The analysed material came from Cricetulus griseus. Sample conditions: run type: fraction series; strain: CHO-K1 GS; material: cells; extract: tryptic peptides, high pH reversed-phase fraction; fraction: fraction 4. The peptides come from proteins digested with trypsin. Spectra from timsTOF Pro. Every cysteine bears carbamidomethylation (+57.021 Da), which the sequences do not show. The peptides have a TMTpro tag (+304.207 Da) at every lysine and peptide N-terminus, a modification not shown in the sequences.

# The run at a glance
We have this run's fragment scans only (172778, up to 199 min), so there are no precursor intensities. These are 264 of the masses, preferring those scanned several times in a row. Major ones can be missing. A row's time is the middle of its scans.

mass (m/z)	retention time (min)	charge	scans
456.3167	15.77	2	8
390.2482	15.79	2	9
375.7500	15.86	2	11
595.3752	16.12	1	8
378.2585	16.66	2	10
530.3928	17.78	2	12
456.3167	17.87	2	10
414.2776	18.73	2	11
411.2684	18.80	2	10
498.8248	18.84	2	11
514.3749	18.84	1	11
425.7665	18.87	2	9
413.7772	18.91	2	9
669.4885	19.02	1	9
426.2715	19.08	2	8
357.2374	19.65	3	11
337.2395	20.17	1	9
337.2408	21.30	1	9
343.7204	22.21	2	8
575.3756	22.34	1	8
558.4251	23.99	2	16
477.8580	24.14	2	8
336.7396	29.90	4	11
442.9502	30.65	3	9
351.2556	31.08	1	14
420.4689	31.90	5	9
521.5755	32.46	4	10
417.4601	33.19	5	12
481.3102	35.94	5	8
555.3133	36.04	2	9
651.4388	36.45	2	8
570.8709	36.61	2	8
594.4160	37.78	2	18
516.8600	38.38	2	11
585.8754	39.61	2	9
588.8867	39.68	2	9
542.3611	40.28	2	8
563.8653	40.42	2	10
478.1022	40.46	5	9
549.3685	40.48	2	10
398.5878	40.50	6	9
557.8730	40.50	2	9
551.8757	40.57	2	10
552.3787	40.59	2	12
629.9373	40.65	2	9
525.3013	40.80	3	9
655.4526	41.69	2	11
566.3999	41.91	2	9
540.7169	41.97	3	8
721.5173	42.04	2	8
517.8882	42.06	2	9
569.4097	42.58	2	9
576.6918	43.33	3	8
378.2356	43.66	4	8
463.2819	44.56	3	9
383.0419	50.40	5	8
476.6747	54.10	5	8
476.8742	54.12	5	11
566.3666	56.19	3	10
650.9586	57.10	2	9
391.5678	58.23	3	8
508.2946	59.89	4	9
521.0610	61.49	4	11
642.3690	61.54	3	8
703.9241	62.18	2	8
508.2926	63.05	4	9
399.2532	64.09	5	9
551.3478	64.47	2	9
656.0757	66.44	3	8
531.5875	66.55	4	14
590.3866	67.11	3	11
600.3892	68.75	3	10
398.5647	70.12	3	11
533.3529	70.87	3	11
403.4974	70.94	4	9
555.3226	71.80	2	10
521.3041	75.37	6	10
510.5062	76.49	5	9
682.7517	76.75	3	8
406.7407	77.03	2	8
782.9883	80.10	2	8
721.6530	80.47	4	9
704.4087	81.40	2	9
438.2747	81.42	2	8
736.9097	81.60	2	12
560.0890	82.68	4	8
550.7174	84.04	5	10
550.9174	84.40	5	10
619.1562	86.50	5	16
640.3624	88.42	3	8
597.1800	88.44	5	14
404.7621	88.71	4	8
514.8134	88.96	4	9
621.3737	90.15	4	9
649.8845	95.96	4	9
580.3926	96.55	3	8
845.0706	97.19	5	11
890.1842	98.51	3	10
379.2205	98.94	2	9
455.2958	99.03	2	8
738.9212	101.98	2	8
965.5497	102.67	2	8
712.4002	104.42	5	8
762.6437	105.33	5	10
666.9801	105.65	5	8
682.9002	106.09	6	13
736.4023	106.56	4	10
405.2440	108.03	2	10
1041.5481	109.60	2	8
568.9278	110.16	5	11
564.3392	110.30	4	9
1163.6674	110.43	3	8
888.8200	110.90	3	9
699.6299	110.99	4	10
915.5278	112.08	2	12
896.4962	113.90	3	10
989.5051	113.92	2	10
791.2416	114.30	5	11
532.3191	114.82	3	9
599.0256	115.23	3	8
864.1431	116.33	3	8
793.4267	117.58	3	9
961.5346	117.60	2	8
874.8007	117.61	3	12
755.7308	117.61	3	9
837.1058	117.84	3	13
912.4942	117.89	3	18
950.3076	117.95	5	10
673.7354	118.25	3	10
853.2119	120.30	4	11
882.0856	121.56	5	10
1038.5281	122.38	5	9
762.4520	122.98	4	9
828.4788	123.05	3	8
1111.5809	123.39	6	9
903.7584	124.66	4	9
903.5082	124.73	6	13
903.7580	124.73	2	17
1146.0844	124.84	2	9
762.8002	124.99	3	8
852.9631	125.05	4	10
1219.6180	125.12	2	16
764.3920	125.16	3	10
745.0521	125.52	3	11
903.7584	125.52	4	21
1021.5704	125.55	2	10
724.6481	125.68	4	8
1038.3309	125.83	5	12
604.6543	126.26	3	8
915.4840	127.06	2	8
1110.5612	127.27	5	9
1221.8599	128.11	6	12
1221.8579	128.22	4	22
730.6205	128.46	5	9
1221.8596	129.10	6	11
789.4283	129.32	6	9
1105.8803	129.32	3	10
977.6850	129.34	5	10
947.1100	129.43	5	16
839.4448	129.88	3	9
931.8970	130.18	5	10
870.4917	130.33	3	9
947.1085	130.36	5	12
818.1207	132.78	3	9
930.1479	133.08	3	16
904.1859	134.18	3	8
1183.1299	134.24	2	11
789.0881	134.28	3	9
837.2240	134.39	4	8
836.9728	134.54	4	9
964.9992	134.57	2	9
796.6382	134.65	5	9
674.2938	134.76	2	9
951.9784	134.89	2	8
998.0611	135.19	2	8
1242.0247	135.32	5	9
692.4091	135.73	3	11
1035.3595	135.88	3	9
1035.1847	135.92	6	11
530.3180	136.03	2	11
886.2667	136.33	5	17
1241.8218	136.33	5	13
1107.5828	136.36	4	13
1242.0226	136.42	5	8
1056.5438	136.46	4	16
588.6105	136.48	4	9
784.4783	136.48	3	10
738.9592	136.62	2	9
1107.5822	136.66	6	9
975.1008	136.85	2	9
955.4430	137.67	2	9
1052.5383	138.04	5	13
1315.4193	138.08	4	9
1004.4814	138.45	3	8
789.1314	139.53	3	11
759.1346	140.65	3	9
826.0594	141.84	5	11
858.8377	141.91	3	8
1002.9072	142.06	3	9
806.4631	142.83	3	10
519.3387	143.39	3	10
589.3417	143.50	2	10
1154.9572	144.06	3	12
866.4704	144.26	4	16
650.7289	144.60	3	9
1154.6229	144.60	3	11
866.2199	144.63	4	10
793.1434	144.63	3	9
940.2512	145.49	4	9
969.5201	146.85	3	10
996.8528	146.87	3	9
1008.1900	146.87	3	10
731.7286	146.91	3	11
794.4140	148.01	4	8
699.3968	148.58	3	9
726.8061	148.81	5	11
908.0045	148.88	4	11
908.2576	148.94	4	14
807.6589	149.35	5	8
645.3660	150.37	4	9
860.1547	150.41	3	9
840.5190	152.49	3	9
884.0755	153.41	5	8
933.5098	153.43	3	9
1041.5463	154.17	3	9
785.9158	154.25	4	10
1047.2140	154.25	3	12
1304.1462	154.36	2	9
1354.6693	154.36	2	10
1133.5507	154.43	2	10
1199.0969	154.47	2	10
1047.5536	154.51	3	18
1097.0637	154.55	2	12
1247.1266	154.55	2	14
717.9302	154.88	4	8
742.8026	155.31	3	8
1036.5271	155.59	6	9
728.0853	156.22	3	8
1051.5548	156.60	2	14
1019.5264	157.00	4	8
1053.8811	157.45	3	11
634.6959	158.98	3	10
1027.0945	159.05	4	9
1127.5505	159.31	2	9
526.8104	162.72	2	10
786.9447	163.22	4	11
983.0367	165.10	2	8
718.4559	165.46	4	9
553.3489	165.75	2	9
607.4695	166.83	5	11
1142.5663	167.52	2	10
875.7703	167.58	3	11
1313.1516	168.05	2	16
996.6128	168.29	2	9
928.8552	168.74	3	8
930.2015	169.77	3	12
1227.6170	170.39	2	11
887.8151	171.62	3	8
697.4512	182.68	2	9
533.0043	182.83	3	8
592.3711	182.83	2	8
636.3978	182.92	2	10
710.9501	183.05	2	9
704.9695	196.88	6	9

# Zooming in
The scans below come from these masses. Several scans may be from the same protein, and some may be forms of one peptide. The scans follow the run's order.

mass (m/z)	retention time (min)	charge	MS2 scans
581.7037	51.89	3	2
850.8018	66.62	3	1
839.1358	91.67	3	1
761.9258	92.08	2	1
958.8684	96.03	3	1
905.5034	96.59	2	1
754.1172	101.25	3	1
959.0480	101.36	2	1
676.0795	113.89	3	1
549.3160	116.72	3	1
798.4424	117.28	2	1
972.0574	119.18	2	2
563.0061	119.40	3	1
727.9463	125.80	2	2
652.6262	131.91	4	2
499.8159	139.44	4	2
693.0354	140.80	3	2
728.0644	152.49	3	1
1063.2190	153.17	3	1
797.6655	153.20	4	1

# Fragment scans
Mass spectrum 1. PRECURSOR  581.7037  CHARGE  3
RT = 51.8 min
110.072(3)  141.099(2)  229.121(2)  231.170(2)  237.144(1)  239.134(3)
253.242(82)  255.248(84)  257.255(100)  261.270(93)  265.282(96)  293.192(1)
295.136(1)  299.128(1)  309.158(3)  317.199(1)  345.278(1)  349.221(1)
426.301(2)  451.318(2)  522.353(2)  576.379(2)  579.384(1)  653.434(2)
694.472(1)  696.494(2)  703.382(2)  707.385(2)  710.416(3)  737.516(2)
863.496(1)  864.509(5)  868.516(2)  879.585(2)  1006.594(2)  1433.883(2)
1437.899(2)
Possible peptides:
1. KAAPGTSAK 90%
Protein: E3 SUMO-protein ligase RanBP2 (Ranbp2, A0A8C2QC64)
Ion assignments: y1+ +K (451.318), y2+ +A (522.353), y6+ (864.509), y8+ +AA (1006.594), b1+ +K (737.516), b3+ +AA (879.585)

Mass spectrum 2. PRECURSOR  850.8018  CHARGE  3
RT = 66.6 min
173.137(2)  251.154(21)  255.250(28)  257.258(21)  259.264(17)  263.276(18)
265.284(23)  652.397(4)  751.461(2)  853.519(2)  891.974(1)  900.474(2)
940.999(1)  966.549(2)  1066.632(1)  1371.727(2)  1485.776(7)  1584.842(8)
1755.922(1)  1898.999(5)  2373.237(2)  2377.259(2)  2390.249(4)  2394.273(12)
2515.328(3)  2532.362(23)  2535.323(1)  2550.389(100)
Possible peptides:
1. KCVSCQNVNTVSNK 90%
Protein: E3 SUMO-protein ligase RanBP2 (Ranbp2, A0A8C2QC64)
Ion assignments: y3+ +SNK (652.397), y4+ +V (751.461), y6+ +NT (966.549), b6+ (1371.727), b7+ +N (1485.776), b8+ +V (1584.842), b10++ +NT (900.474), b11+ +V (1898.999), b11-H2O++ (940.999), precursor+ (2550.389)

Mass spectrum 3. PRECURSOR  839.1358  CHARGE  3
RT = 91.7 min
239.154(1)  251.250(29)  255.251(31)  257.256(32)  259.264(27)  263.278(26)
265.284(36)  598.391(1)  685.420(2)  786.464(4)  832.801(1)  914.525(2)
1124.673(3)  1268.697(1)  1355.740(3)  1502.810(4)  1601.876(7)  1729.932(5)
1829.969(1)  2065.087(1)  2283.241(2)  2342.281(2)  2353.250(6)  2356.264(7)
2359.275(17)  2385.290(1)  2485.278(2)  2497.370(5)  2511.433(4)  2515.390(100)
Possible peptides:
1. SANKN[+0.9840]GSSFVQTSFK 75%
2. SAN[+0.9840]KNGSSFVQTSFK 10%
Positional isomers that this scan does not fully resolve.
Protein: E3 SUMO-protein ligase RanBP2 (Ranbp2, A0A8C2QC64)
Ion assignments, assuming the first: y2+ +FK (598.391), y3+ +S (685.420), y4+ +T (786.464), y5+ +Q (914.525), b7+ (1268.697), b8+ +S (1355.740), b9+ +F (1502.810), b10+ +V (1601.876), b11+ +Q (1729.932), b14+ +TSF (2065.087), precursor+ (2515.390)

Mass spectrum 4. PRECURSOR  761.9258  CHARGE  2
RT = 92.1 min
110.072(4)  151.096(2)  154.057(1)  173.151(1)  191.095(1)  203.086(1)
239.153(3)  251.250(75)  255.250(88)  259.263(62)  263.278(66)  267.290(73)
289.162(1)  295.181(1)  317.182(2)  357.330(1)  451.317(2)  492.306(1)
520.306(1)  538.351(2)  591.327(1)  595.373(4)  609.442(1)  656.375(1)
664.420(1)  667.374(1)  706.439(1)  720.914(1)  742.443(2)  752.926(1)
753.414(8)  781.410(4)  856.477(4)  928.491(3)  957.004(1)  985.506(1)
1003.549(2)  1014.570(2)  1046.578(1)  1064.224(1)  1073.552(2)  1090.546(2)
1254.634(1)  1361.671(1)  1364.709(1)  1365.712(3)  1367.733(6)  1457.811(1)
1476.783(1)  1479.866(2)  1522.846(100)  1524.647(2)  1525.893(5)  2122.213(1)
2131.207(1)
Possible peptides:
1. NTFNFGSK 90%
Protein: E3 SUMO-protein ligase RanBP2 (Ranbp2, A0A8C2QC64)
Ion assignments: y1+ +K (451.317), y2+ +S (538.351), y3+ +G (595.373), y4+ +F (742.443), y5+ +N (856.477), y6+ +F (1003.549), b2+ +NT (520.306), b3+ +F (667.374), b4+ +N (781.410), b5+ +F (928.491), b6+ +G (985.506), a2+ (492.306), precursor-H2O++ (752.926), precursor-NH3++ (753.414), precursor+ (1522.846)

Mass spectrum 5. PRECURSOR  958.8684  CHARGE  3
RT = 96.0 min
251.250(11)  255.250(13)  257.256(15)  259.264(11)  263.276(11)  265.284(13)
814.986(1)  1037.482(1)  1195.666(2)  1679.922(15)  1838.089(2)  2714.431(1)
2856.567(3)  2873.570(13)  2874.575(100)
Possible peptides:
1. CVACQNPIKPSPSAASFK 60%
Protein: E3 SUMO-protein ligase RanBP2 (Ranbp2, A0A8C2QC64), if the peptide is right
Ion assignments: y9+ (1195.666), y12+ +PIK (1838.089), b6+ (1037.482), b9+ +PIK (1679.922), precursor+ (2874.575)

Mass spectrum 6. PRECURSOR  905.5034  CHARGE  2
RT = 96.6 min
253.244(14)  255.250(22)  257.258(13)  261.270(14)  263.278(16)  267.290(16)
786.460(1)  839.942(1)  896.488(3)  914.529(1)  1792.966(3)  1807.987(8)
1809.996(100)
Possible peptides:
1. NGSSFVQTSFK 60%
Protein: E3 SUMO-protein ligase RanBP2 (Ranbp2, A0A8C2QC64), if the peptide is right
Ion assignments: y4+ (786.460), y5+ +Q (914.529), b6+ (896.488), precursor+ (1809.996)

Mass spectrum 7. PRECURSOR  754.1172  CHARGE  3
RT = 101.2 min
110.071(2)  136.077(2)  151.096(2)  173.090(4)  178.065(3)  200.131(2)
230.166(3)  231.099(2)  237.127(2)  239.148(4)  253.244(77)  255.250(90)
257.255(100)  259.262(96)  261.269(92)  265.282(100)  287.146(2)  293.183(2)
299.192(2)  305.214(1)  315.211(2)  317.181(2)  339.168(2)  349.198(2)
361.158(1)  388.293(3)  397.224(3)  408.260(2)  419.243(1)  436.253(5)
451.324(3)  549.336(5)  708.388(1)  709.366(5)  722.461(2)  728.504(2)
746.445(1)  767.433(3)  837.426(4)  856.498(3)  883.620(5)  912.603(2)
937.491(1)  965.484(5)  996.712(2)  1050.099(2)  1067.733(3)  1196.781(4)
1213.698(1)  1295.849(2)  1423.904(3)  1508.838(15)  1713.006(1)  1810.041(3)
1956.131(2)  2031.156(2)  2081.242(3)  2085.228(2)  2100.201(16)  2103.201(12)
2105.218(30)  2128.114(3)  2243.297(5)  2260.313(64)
Possible peptides:
1. MICQQVEAIKK 90%
Protein: E3 SUMO-protein ligase RanBP2 (Ranbp2, A0A8C2QC64)
Ion assignments: y2+ +KK (883.620), y3+ +I (996.712), y4+ +A (1067.733), y5+ +E (1196.781), y6+ +V (1295.849), y7+ +Q (1423.904), y9++ +CQ (856.498), b1+ +M (436.253), b2+ +I (549.336), b3+ +C (709.366), b4+ +Q (837.426), b5+ +Q (965.484), a1+ (408.260), a5+ (937.491), precursor+ (2260.313), tag ion (305.214)

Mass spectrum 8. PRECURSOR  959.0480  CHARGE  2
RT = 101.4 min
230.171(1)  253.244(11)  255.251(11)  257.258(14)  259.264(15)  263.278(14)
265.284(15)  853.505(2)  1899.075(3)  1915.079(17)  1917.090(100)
Possible peptides:
1. QALSSVSSPASFK 60%
Protein: E3 SUMO-protein ligase RanBP2 (Ranbp2, A0A8C2QC64), if the peptide is right
Ion assignments: y5+ (853.505), precursor+ (1917.090)

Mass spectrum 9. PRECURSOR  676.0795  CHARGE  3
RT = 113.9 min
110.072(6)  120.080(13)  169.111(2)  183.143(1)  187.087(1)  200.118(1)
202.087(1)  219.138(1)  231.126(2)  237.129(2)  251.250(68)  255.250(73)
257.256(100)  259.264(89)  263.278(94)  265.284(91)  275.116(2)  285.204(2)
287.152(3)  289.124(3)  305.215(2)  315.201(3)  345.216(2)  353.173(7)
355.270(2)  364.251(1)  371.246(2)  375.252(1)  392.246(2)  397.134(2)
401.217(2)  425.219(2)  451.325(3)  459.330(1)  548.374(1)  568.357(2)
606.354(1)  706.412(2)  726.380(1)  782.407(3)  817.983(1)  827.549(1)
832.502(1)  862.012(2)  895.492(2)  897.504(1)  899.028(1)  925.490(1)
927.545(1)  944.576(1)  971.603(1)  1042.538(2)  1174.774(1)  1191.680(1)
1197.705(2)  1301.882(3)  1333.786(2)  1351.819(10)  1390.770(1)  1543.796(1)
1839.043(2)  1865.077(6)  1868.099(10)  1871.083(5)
Possible peptides:
1. SGFEGLFTKK 35%
Protein: E3 SUMO-protein ligase RanBP2 (Ranbp2, A0A8C2QC64), if the peptide is right
Ion assignments: y1+ +K (451.325), y9++ (817.983), b1+ +S (392.246), b5+ (782.407), b6+ +L (895.492), b7+ +F (1042.538), a1+ (364.251), Imm-F (120.080), tag ion (305.215)

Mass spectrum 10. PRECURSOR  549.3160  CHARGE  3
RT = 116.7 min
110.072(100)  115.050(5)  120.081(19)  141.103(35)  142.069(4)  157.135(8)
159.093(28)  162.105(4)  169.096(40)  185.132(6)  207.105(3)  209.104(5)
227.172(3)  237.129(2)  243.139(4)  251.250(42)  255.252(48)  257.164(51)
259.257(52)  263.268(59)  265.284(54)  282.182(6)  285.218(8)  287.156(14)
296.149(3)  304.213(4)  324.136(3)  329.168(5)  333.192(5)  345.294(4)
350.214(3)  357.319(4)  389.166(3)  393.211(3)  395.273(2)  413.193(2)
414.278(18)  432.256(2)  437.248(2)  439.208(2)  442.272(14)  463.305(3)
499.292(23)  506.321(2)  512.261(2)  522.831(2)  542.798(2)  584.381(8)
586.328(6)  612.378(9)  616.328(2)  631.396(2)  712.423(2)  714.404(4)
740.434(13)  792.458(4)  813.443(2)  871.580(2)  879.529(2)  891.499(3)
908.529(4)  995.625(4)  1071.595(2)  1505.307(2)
Possible peptides:
1. HGLQPALLVHWA 60%
Protein: E3 SUMO-protein ligase RanBP2 (Ranbp2, A0A8C2QC64), if the peptide is right
Ion assignments: y3+ +HWA (413.193), y4+ +V (512.261), b1+ +H (442.272), b2+ +G (499.292), b3+ +L (612.378), b4+ +Q (740.434), b6+ +PA (908.529), b6-NH3+ (891.499), a1+ (414.278), a3+ (584.381), internal PAL (282.182), internal LLVH (463.305), internal PALLVH (631.396), Imm-H (110.072), Imm-W (159.093)

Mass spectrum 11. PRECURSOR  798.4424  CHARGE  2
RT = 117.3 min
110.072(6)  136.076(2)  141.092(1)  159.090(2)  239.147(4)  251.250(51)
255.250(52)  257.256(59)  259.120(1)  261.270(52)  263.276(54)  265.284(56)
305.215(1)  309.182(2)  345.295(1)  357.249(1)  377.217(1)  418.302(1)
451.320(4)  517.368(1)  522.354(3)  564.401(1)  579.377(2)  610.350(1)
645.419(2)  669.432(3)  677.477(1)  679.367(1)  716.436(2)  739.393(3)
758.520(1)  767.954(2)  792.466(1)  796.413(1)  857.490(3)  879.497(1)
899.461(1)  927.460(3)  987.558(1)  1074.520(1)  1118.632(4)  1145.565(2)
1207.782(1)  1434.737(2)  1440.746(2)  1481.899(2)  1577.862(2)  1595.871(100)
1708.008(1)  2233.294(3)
Possible peptides:
1. TGFEGMFAK 90%
Protein: E3 SUMO-protein ligase RanBP2 (Ranbp2, A0A8C2QC64)
Ion assignments: y1+ +K (451.320), y2+ +A (522.354), y3+ +F (669.432), y5+ +GM (857.490), b3+ +TGF (610.350), b4+ +E (739.393), b5+ +G (796.413), b6+ +M (927.460), b7+ +F (1074.520), b8+ +A (1145.565), a6+ (899.461), precursor+ (1595.871), tag ion (305.215)

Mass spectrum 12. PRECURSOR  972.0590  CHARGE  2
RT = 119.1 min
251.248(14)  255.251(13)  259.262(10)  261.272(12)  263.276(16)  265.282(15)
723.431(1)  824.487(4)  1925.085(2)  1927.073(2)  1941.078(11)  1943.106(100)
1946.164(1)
Possible peptides:
1. SIFATPASDLANK 60%
Protein: E3 SUMO-protein ligase RanBP2 (Ranbp2, A0A8C2QC64), if the peptide is right
Ion assignments: b4+ (723.431), b5+ +T (824.487), precursor+ (1943.106)

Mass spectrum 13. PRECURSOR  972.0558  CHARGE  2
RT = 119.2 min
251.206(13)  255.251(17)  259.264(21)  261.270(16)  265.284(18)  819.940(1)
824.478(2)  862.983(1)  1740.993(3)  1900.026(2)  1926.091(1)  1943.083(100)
Possible peptides:
1. SIFATPASDLANK 60%
Protein: E3 SUMO-protein ligase RanBP2 (Ranbp2, A0A8C2QC64), if the peptide is right
Ion assignments: b5+ (824.478)

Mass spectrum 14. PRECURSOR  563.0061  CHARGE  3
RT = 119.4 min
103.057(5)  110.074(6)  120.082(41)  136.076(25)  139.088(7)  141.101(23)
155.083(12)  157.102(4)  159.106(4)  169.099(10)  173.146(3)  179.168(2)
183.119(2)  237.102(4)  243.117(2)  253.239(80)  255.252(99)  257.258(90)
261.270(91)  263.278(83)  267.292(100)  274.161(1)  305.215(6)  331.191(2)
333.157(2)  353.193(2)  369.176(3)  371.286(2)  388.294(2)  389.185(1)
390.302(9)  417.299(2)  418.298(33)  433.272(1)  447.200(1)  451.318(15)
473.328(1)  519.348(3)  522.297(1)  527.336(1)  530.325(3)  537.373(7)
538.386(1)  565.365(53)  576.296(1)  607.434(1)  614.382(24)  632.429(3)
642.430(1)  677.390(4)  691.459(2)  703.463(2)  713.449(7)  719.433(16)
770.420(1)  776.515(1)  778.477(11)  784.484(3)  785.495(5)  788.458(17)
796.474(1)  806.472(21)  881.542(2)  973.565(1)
Possible peptides:
1. LFPGSPAVYK 99%
Protein: E3 SUMO-protein ligase RanBP2 (Ranbp2, A0A8C2QC64)
Ion assignments: y1+ +K (451.318), y2+ +Y (614.382), y3+ +V (713.449), y4+ +A (784.484), y5+ +P (881.542), b1+ +L (418.298), b2+ +F (565.365), b4+ +PG (719.433), b5+ +S (806.472), b5-H2O+ (788.458), a1+ (390.302), a2+ (537.373), a5+ (778.477), Imm-F (120.082), Imm-Y (136.076), tag ion (305.215)

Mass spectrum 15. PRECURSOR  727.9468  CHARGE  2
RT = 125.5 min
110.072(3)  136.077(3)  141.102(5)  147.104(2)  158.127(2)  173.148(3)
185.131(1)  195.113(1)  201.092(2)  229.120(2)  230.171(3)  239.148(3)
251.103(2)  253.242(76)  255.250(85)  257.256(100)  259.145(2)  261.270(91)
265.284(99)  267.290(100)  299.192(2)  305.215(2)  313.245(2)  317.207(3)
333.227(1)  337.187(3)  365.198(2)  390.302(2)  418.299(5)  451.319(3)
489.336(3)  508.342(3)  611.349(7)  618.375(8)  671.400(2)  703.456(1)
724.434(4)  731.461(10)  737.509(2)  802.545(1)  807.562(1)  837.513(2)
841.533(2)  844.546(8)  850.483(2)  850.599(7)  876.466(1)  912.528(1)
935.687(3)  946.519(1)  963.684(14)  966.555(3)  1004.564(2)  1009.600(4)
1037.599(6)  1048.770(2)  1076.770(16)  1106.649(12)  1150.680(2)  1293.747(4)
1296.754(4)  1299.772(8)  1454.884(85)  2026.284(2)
Possible peptides:
1. IAELLCK 90%
Protein: E3 SUMO-protein ligase RanBP2 (Ranbp2, A0A8C2QC64)
Ion assignments: y1+ +K (451.319), y2+ +C (611.349), y3+ +L (724.434), y4+ +L (837.513), y5+ +E (966.555), y6+ +A (1037.599), b1+ +I (418.299), b2+ +A (489.336), b3+ +E (618.375), b4+ +L (731.461), b5+ +L (844.546), b6+ +C (1004.564), a1+ (390.302), precursor+ (1454.884), tag ion (305.215)
Likely co-fragmented peptide: KLIIPPALGYGK, 3+, precursor 728.14. Ions: y2+ (508.342), y3+ (671.400), b2+ (850.599), b3+ (963.684), y7+ (1009.600), b4+ (1076.770), y8+ (1106.649)

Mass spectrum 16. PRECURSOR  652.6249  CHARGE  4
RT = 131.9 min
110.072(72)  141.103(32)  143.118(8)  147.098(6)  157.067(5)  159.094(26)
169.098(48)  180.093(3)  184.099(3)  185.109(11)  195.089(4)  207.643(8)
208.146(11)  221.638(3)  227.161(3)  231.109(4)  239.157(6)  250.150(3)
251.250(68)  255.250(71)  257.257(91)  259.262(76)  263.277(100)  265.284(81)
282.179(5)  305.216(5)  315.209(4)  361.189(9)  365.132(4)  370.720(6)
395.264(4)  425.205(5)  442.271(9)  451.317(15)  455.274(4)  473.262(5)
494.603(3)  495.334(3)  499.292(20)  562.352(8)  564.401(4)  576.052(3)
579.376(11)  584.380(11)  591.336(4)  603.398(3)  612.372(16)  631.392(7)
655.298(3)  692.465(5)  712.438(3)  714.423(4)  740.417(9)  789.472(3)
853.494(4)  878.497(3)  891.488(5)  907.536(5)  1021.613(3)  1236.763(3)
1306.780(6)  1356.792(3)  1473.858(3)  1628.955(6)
Possible peptides:
1. HGLQPALLVHWAQCLQK 99%
Protein: E3 SUMO-protein ligase RanBP2 (Ranbp2, A0A8C2QC64)
Ion assignments: y1+ +K (451.317), y2+ +Q (579.376), y3+ +L (692.465), b1+ +H (442.271), b1++ (221.638), b2+ +G (499.292), b2++ (250.150), b3+ +L (612.372), b4++ +Q (370.720), b7+ +PAL (1021.613), b13++ (878.497), y2-NH3+ (562.352), b6-NH3+ (891.488), a3+ (584.380), internal PAL (282.179), internal PALL (395.264), internal PALLVH (631.392), Imm-H (110.072)

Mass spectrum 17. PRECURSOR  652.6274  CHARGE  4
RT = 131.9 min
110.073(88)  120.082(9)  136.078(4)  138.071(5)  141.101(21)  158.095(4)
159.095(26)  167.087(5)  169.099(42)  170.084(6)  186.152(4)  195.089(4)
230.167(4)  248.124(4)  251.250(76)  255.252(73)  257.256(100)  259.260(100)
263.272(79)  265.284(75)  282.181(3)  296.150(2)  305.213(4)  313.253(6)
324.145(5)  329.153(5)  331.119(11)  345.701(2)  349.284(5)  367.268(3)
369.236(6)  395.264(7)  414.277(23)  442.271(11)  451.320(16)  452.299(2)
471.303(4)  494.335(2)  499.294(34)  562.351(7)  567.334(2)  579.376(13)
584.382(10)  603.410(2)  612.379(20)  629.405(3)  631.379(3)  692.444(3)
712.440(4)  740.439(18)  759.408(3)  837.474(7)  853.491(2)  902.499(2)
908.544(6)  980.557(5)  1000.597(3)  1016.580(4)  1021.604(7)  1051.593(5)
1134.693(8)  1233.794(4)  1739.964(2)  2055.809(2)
Same precursor as scan 16 and at about the same time. Recurring here: that scan's b1+, b2+, b3+, b7+, y1+ and y2+.
Possible peptides:
1. HGLQPALLVHWAQCLQK 99%
Protein: E3 SUMO-protein ligase RanBP2 (Ranbp2, A0A8C2QC64)
Ion assignments: y1+ +K (451.320), y2+ +Q (579.376), y5+ +QCL (980.557), y6+ +A (1051.593), y11+++ (567.334), b1+ +H (442.271), b2+ +G (499.294), b3+ +L (612.379), b4+ +Q (740.439), b5+ +P (837.474), b6+ +A (908.544), b7+ +L (1021.604), b8+ +L (1134.693), y2-NH3+ (562.351), a1+ (414.277), a2+ (471.303), a3+ (584.382), a4+ (712.440), internal PAL (282.181), internal PALL (395.264), internal PALLV (494.335), Imm-H (110.073), tag ion (305.213)

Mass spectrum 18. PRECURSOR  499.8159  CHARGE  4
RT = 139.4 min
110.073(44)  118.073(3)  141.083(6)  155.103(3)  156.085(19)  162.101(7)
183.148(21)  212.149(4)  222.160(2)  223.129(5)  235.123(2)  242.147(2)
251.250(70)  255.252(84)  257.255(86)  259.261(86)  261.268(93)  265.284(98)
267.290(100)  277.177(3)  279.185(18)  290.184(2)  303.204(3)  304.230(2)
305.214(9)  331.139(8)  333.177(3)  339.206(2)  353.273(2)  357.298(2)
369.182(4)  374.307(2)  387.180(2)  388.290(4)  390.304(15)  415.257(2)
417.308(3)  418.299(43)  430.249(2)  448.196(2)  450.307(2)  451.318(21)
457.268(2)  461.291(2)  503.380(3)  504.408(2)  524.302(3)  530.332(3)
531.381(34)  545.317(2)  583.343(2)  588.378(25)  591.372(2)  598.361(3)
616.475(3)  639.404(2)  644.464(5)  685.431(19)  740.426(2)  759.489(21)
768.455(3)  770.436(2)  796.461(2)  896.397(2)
Possible peptides:
1. LLLDIPLQTPHK 99%
Protein: E3 SUMO-protein ligase RanBP2 (Ranbp2, A0A8C2QC64)
Ion assignments: y1+ +K (451.318), y2+ +H (588.378), y3+ +P (685.431), b1+ +L (418.299), b2+ +L (531.381), b3+ +L (644.464), b4+ +D (759.489), a1+ (390.304), a3+ (616.475), Imm-H (110.073), tag ion (305.214)

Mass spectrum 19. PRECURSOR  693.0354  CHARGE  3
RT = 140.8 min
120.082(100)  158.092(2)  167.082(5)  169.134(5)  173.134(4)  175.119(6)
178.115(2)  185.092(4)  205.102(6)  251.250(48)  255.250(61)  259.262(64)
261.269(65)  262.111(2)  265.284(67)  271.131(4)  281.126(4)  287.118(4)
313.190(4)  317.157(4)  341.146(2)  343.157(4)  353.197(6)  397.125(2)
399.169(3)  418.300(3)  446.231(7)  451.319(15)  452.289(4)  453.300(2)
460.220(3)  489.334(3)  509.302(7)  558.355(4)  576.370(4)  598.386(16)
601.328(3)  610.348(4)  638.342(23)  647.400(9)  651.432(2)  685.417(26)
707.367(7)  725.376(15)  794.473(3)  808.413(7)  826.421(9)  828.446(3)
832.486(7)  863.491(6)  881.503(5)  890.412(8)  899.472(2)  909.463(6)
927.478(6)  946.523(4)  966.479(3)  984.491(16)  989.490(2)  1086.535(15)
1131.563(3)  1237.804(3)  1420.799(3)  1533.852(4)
Possible peptides:
1. FGESTTGFNFSFK 99%
Protein: E3 SUMO-protein ligase RanBP2 (Ranbp2, A0A8C2QC64)
Ion assignments: y1+ +K (451.319), y2+ +F (598.386), y3+ +S (685.417), y4+ +F (832.486), y5+ +N (946.523), b2+ +FG (509.302), b3+ +E (638.342), b4+ +S (725.376), b5+ +T (826.421), b6+ +T (927.478), b7+ +G (984.491), b8+ +F (1131.563), b4-H2O+ (707.367), b5-H2O+ (808.413), b6-H2O+ (909.463), b7-H2O+ (966.479), a3+ (610.348), a6+ (899.472), Imm-F (120.082)

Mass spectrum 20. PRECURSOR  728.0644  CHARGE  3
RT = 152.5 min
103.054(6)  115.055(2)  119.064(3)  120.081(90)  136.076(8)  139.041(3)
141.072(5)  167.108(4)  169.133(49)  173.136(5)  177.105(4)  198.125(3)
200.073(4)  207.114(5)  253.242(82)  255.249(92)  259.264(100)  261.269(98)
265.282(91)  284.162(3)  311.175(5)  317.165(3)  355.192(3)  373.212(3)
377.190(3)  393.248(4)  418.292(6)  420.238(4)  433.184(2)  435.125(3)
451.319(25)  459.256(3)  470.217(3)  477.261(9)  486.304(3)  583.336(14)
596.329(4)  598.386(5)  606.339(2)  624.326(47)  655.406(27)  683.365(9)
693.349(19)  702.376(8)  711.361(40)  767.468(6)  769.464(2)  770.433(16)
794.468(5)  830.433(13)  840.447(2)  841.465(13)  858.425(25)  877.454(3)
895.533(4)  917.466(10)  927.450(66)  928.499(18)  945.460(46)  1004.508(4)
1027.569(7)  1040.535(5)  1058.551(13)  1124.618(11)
Possible peptides:
1. DGFSFSIPVSADGFK 99%
Protein: E3 SUMO-protein ligase RanBP2 (Ranbp2, A0A8C2QC64)
Ion assignments: y1+ +K (451.319), y2+ +F (598.386), y3+ +G (655.406), y4+ +D (770.433), y5+ +A (841.465), y6+ +S (928.499), y7+ +V (1027.569), y8+ +P (1124.618), b1+ +D (420.238), b2+ +G (477.261), b3+ +F (624.326), b4+ +S (711.361), b5+ +F (858.425), b6+ +S (945.460), b7+ +I (1058.551), b2-H2O+ (459.256), b4-H2O+ (693.349), b6-H2O+ (927.450), b7-H2O+ (1040.535), a3+ (596.329), a4+ (683.365), a5+ (830.433), a6+ (917.466), Imm-F (120.081)

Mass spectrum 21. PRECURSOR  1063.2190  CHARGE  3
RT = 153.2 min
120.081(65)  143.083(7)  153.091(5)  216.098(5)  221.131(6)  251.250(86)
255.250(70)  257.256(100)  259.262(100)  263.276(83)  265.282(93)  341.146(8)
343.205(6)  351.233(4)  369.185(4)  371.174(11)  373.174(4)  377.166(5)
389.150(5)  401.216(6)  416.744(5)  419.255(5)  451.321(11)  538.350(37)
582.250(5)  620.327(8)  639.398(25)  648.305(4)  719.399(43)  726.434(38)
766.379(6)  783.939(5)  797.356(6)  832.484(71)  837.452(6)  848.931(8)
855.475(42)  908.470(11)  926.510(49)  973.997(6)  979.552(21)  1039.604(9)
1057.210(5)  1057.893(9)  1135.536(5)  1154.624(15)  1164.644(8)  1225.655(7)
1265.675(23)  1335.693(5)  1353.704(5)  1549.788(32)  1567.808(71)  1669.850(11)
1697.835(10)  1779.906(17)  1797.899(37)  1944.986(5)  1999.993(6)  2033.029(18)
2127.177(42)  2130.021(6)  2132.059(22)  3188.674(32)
Possible peptides:
1. NGSGVIFGQTSNTFTFADLAESTSK 99%
Protein: E3 SUMO-protein ligase RanBP2 (Ranbp2, A0A8C2QC64)
Ion assignments: y1+ +K (451.321), y2+ +S (538.350), y3+ +T (639.398), y4+ +S (726.434), y5+ +E (855.475), y6+ +A (926.510), y7+ +L (1039.604), y8+ +D (1154.624), y9+ +A (1225.655), b1+ +N (419.255), b4+ +GSG (620.327), b5+ +V (719.399), b6+ +I (832.484), b7+ +F (979.552), b9+ +GQ (1164.644), b10+ +T (1265.675), b13+ +SNT (1567.808), y5-H2O+ (837.452), b11-NH3+ (1335.693), b13-H2O+ (1549.788), b14-NH3+ (1697.835), b15-H2O+ (1797.899), b16-H2O+ (1944.986), precursor-H2O+++ (1057.210), internal NT (216.098), Imm-F (120.081)

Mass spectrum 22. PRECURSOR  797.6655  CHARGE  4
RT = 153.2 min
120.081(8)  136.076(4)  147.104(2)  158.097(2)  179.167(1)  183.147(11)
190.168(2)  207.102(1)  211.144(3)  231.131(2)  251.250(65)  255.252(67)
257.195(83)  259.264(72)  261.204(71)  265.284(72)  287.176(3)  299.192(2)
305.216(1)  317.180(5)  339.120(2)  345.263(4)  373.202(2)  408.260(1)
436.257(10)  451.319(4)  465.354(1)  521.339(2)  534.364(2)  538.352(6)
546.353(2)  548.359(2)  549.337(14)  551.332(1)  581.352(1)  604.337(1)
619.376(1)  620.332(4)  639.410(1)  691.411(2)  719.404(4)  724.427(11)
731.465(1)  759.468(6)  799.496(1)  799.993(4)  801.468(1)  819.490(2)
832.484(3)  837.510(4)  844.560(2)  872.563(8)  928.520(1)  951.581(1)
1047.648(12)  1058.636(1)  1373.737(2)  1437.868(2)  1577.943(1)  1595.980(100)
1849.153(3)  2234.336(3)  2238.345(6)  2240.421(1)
The same neutral mass as scan 21, at another charge and at about the same time. Shared peaks include that scan's b4+, b5+, b6+, y1+ and y2+.
Possible peptides:
1. NGSGVIFGQTSNTFTFADLAESTSK 90%
Protein: E3 SUMO-protein ligase RanBP2 (Ranbp2, A0A8C2QC64)
Ion assignments: y1+ +K (451.319), y2+ +S (538.352), b4+ (620.332), b5+ +V (719.404), b6+ +I (832.484), Imm-F (120.081), tag ion (305.216)
Likely co-fragmented peptide: MLPLIWSK, 2+, precursor 798.49. Ions: b2+ (549.337), y3+ (724.427), y4+ (837.510), b5+ (872.563), y6+ (1047.648), b6+ (1058.636)

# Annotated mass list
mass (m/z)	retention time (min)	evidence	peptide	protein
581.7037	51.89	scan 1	KAAPGTSAK	Ranbp2
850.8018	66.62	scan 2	KCVSCQNVNTVSNK	Ranbp2
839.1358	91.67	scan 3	SANKN[+0.9840]GSSFVQTSFK (site uncertain)	Ranbp2
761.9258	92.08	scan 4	NTFNFGSK	Ranbp2
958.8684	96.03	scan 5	CVACQNPIKPSPSAASFK (uncertain)	Ranbp2, if the peptide is right
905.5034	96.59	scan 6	NGSSFVQTSFK (uncertain)	Ranbp2, if the peptide is right
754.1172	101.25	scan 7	MICQQVEAIKK	Ranbp2
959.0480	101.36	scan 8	QALSSVSSPASFK (uncertain)	Ranbp2, if the peptide is right
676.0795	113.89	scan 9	SGFEGLFTKK (only a guess)	Ranbp2, if the peptide is right
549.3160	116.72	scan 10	HGLQPALLVHWA (uncertain)	Ranbp2, if the peptide is right
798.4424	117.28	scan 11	TGFEGMFAK	Ranbp2
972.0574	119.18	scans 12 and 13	SIFATPASDLANK (uncertain)	Ranbp2, if the peptide is right
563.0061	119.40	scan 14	LFPGSPAVYK	Ranbp2
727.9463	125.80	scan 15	IAELLCK	Ranbp2
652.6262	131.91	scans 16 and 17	HGLQPALLVHWAQCLQK	Ranbp2
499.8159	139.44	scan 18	LLLDIPLQTPHK	Ranbp2
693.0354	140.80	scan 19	FGESTTGFNFSFK	Ranbp2
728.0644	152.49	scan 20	DGFSFSIPVSADGFK	Ranbp2
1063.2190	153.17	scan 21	NGSGVIFGQTSNTFTFADLAESTSK	Ranbp2
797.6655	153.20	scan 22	NGSGVIFGQTSNTFTFADLAESTSK	Ranbp2

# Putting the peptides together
- Scans 1, 2, 3, 4, 7, 11, 14, 15, 16, 17, 18, 19, 20, 21 and 22: 13 peptides of E3 SUMO-protein ligase RanBP2 (Ranbp2, A0A8C2QC64). These scans cover residues 100-106, 124-133, 542-550, 568-584, 813-823, 1095-1102, 1369-1382, 1442-1456, 1588-1596, 1763-1777, 1810-1834, 2023-2034 and 2138-2150 of its 3094 residues. Scans 5, 6, 8, 9, 10, 12 and 13 may belong here too.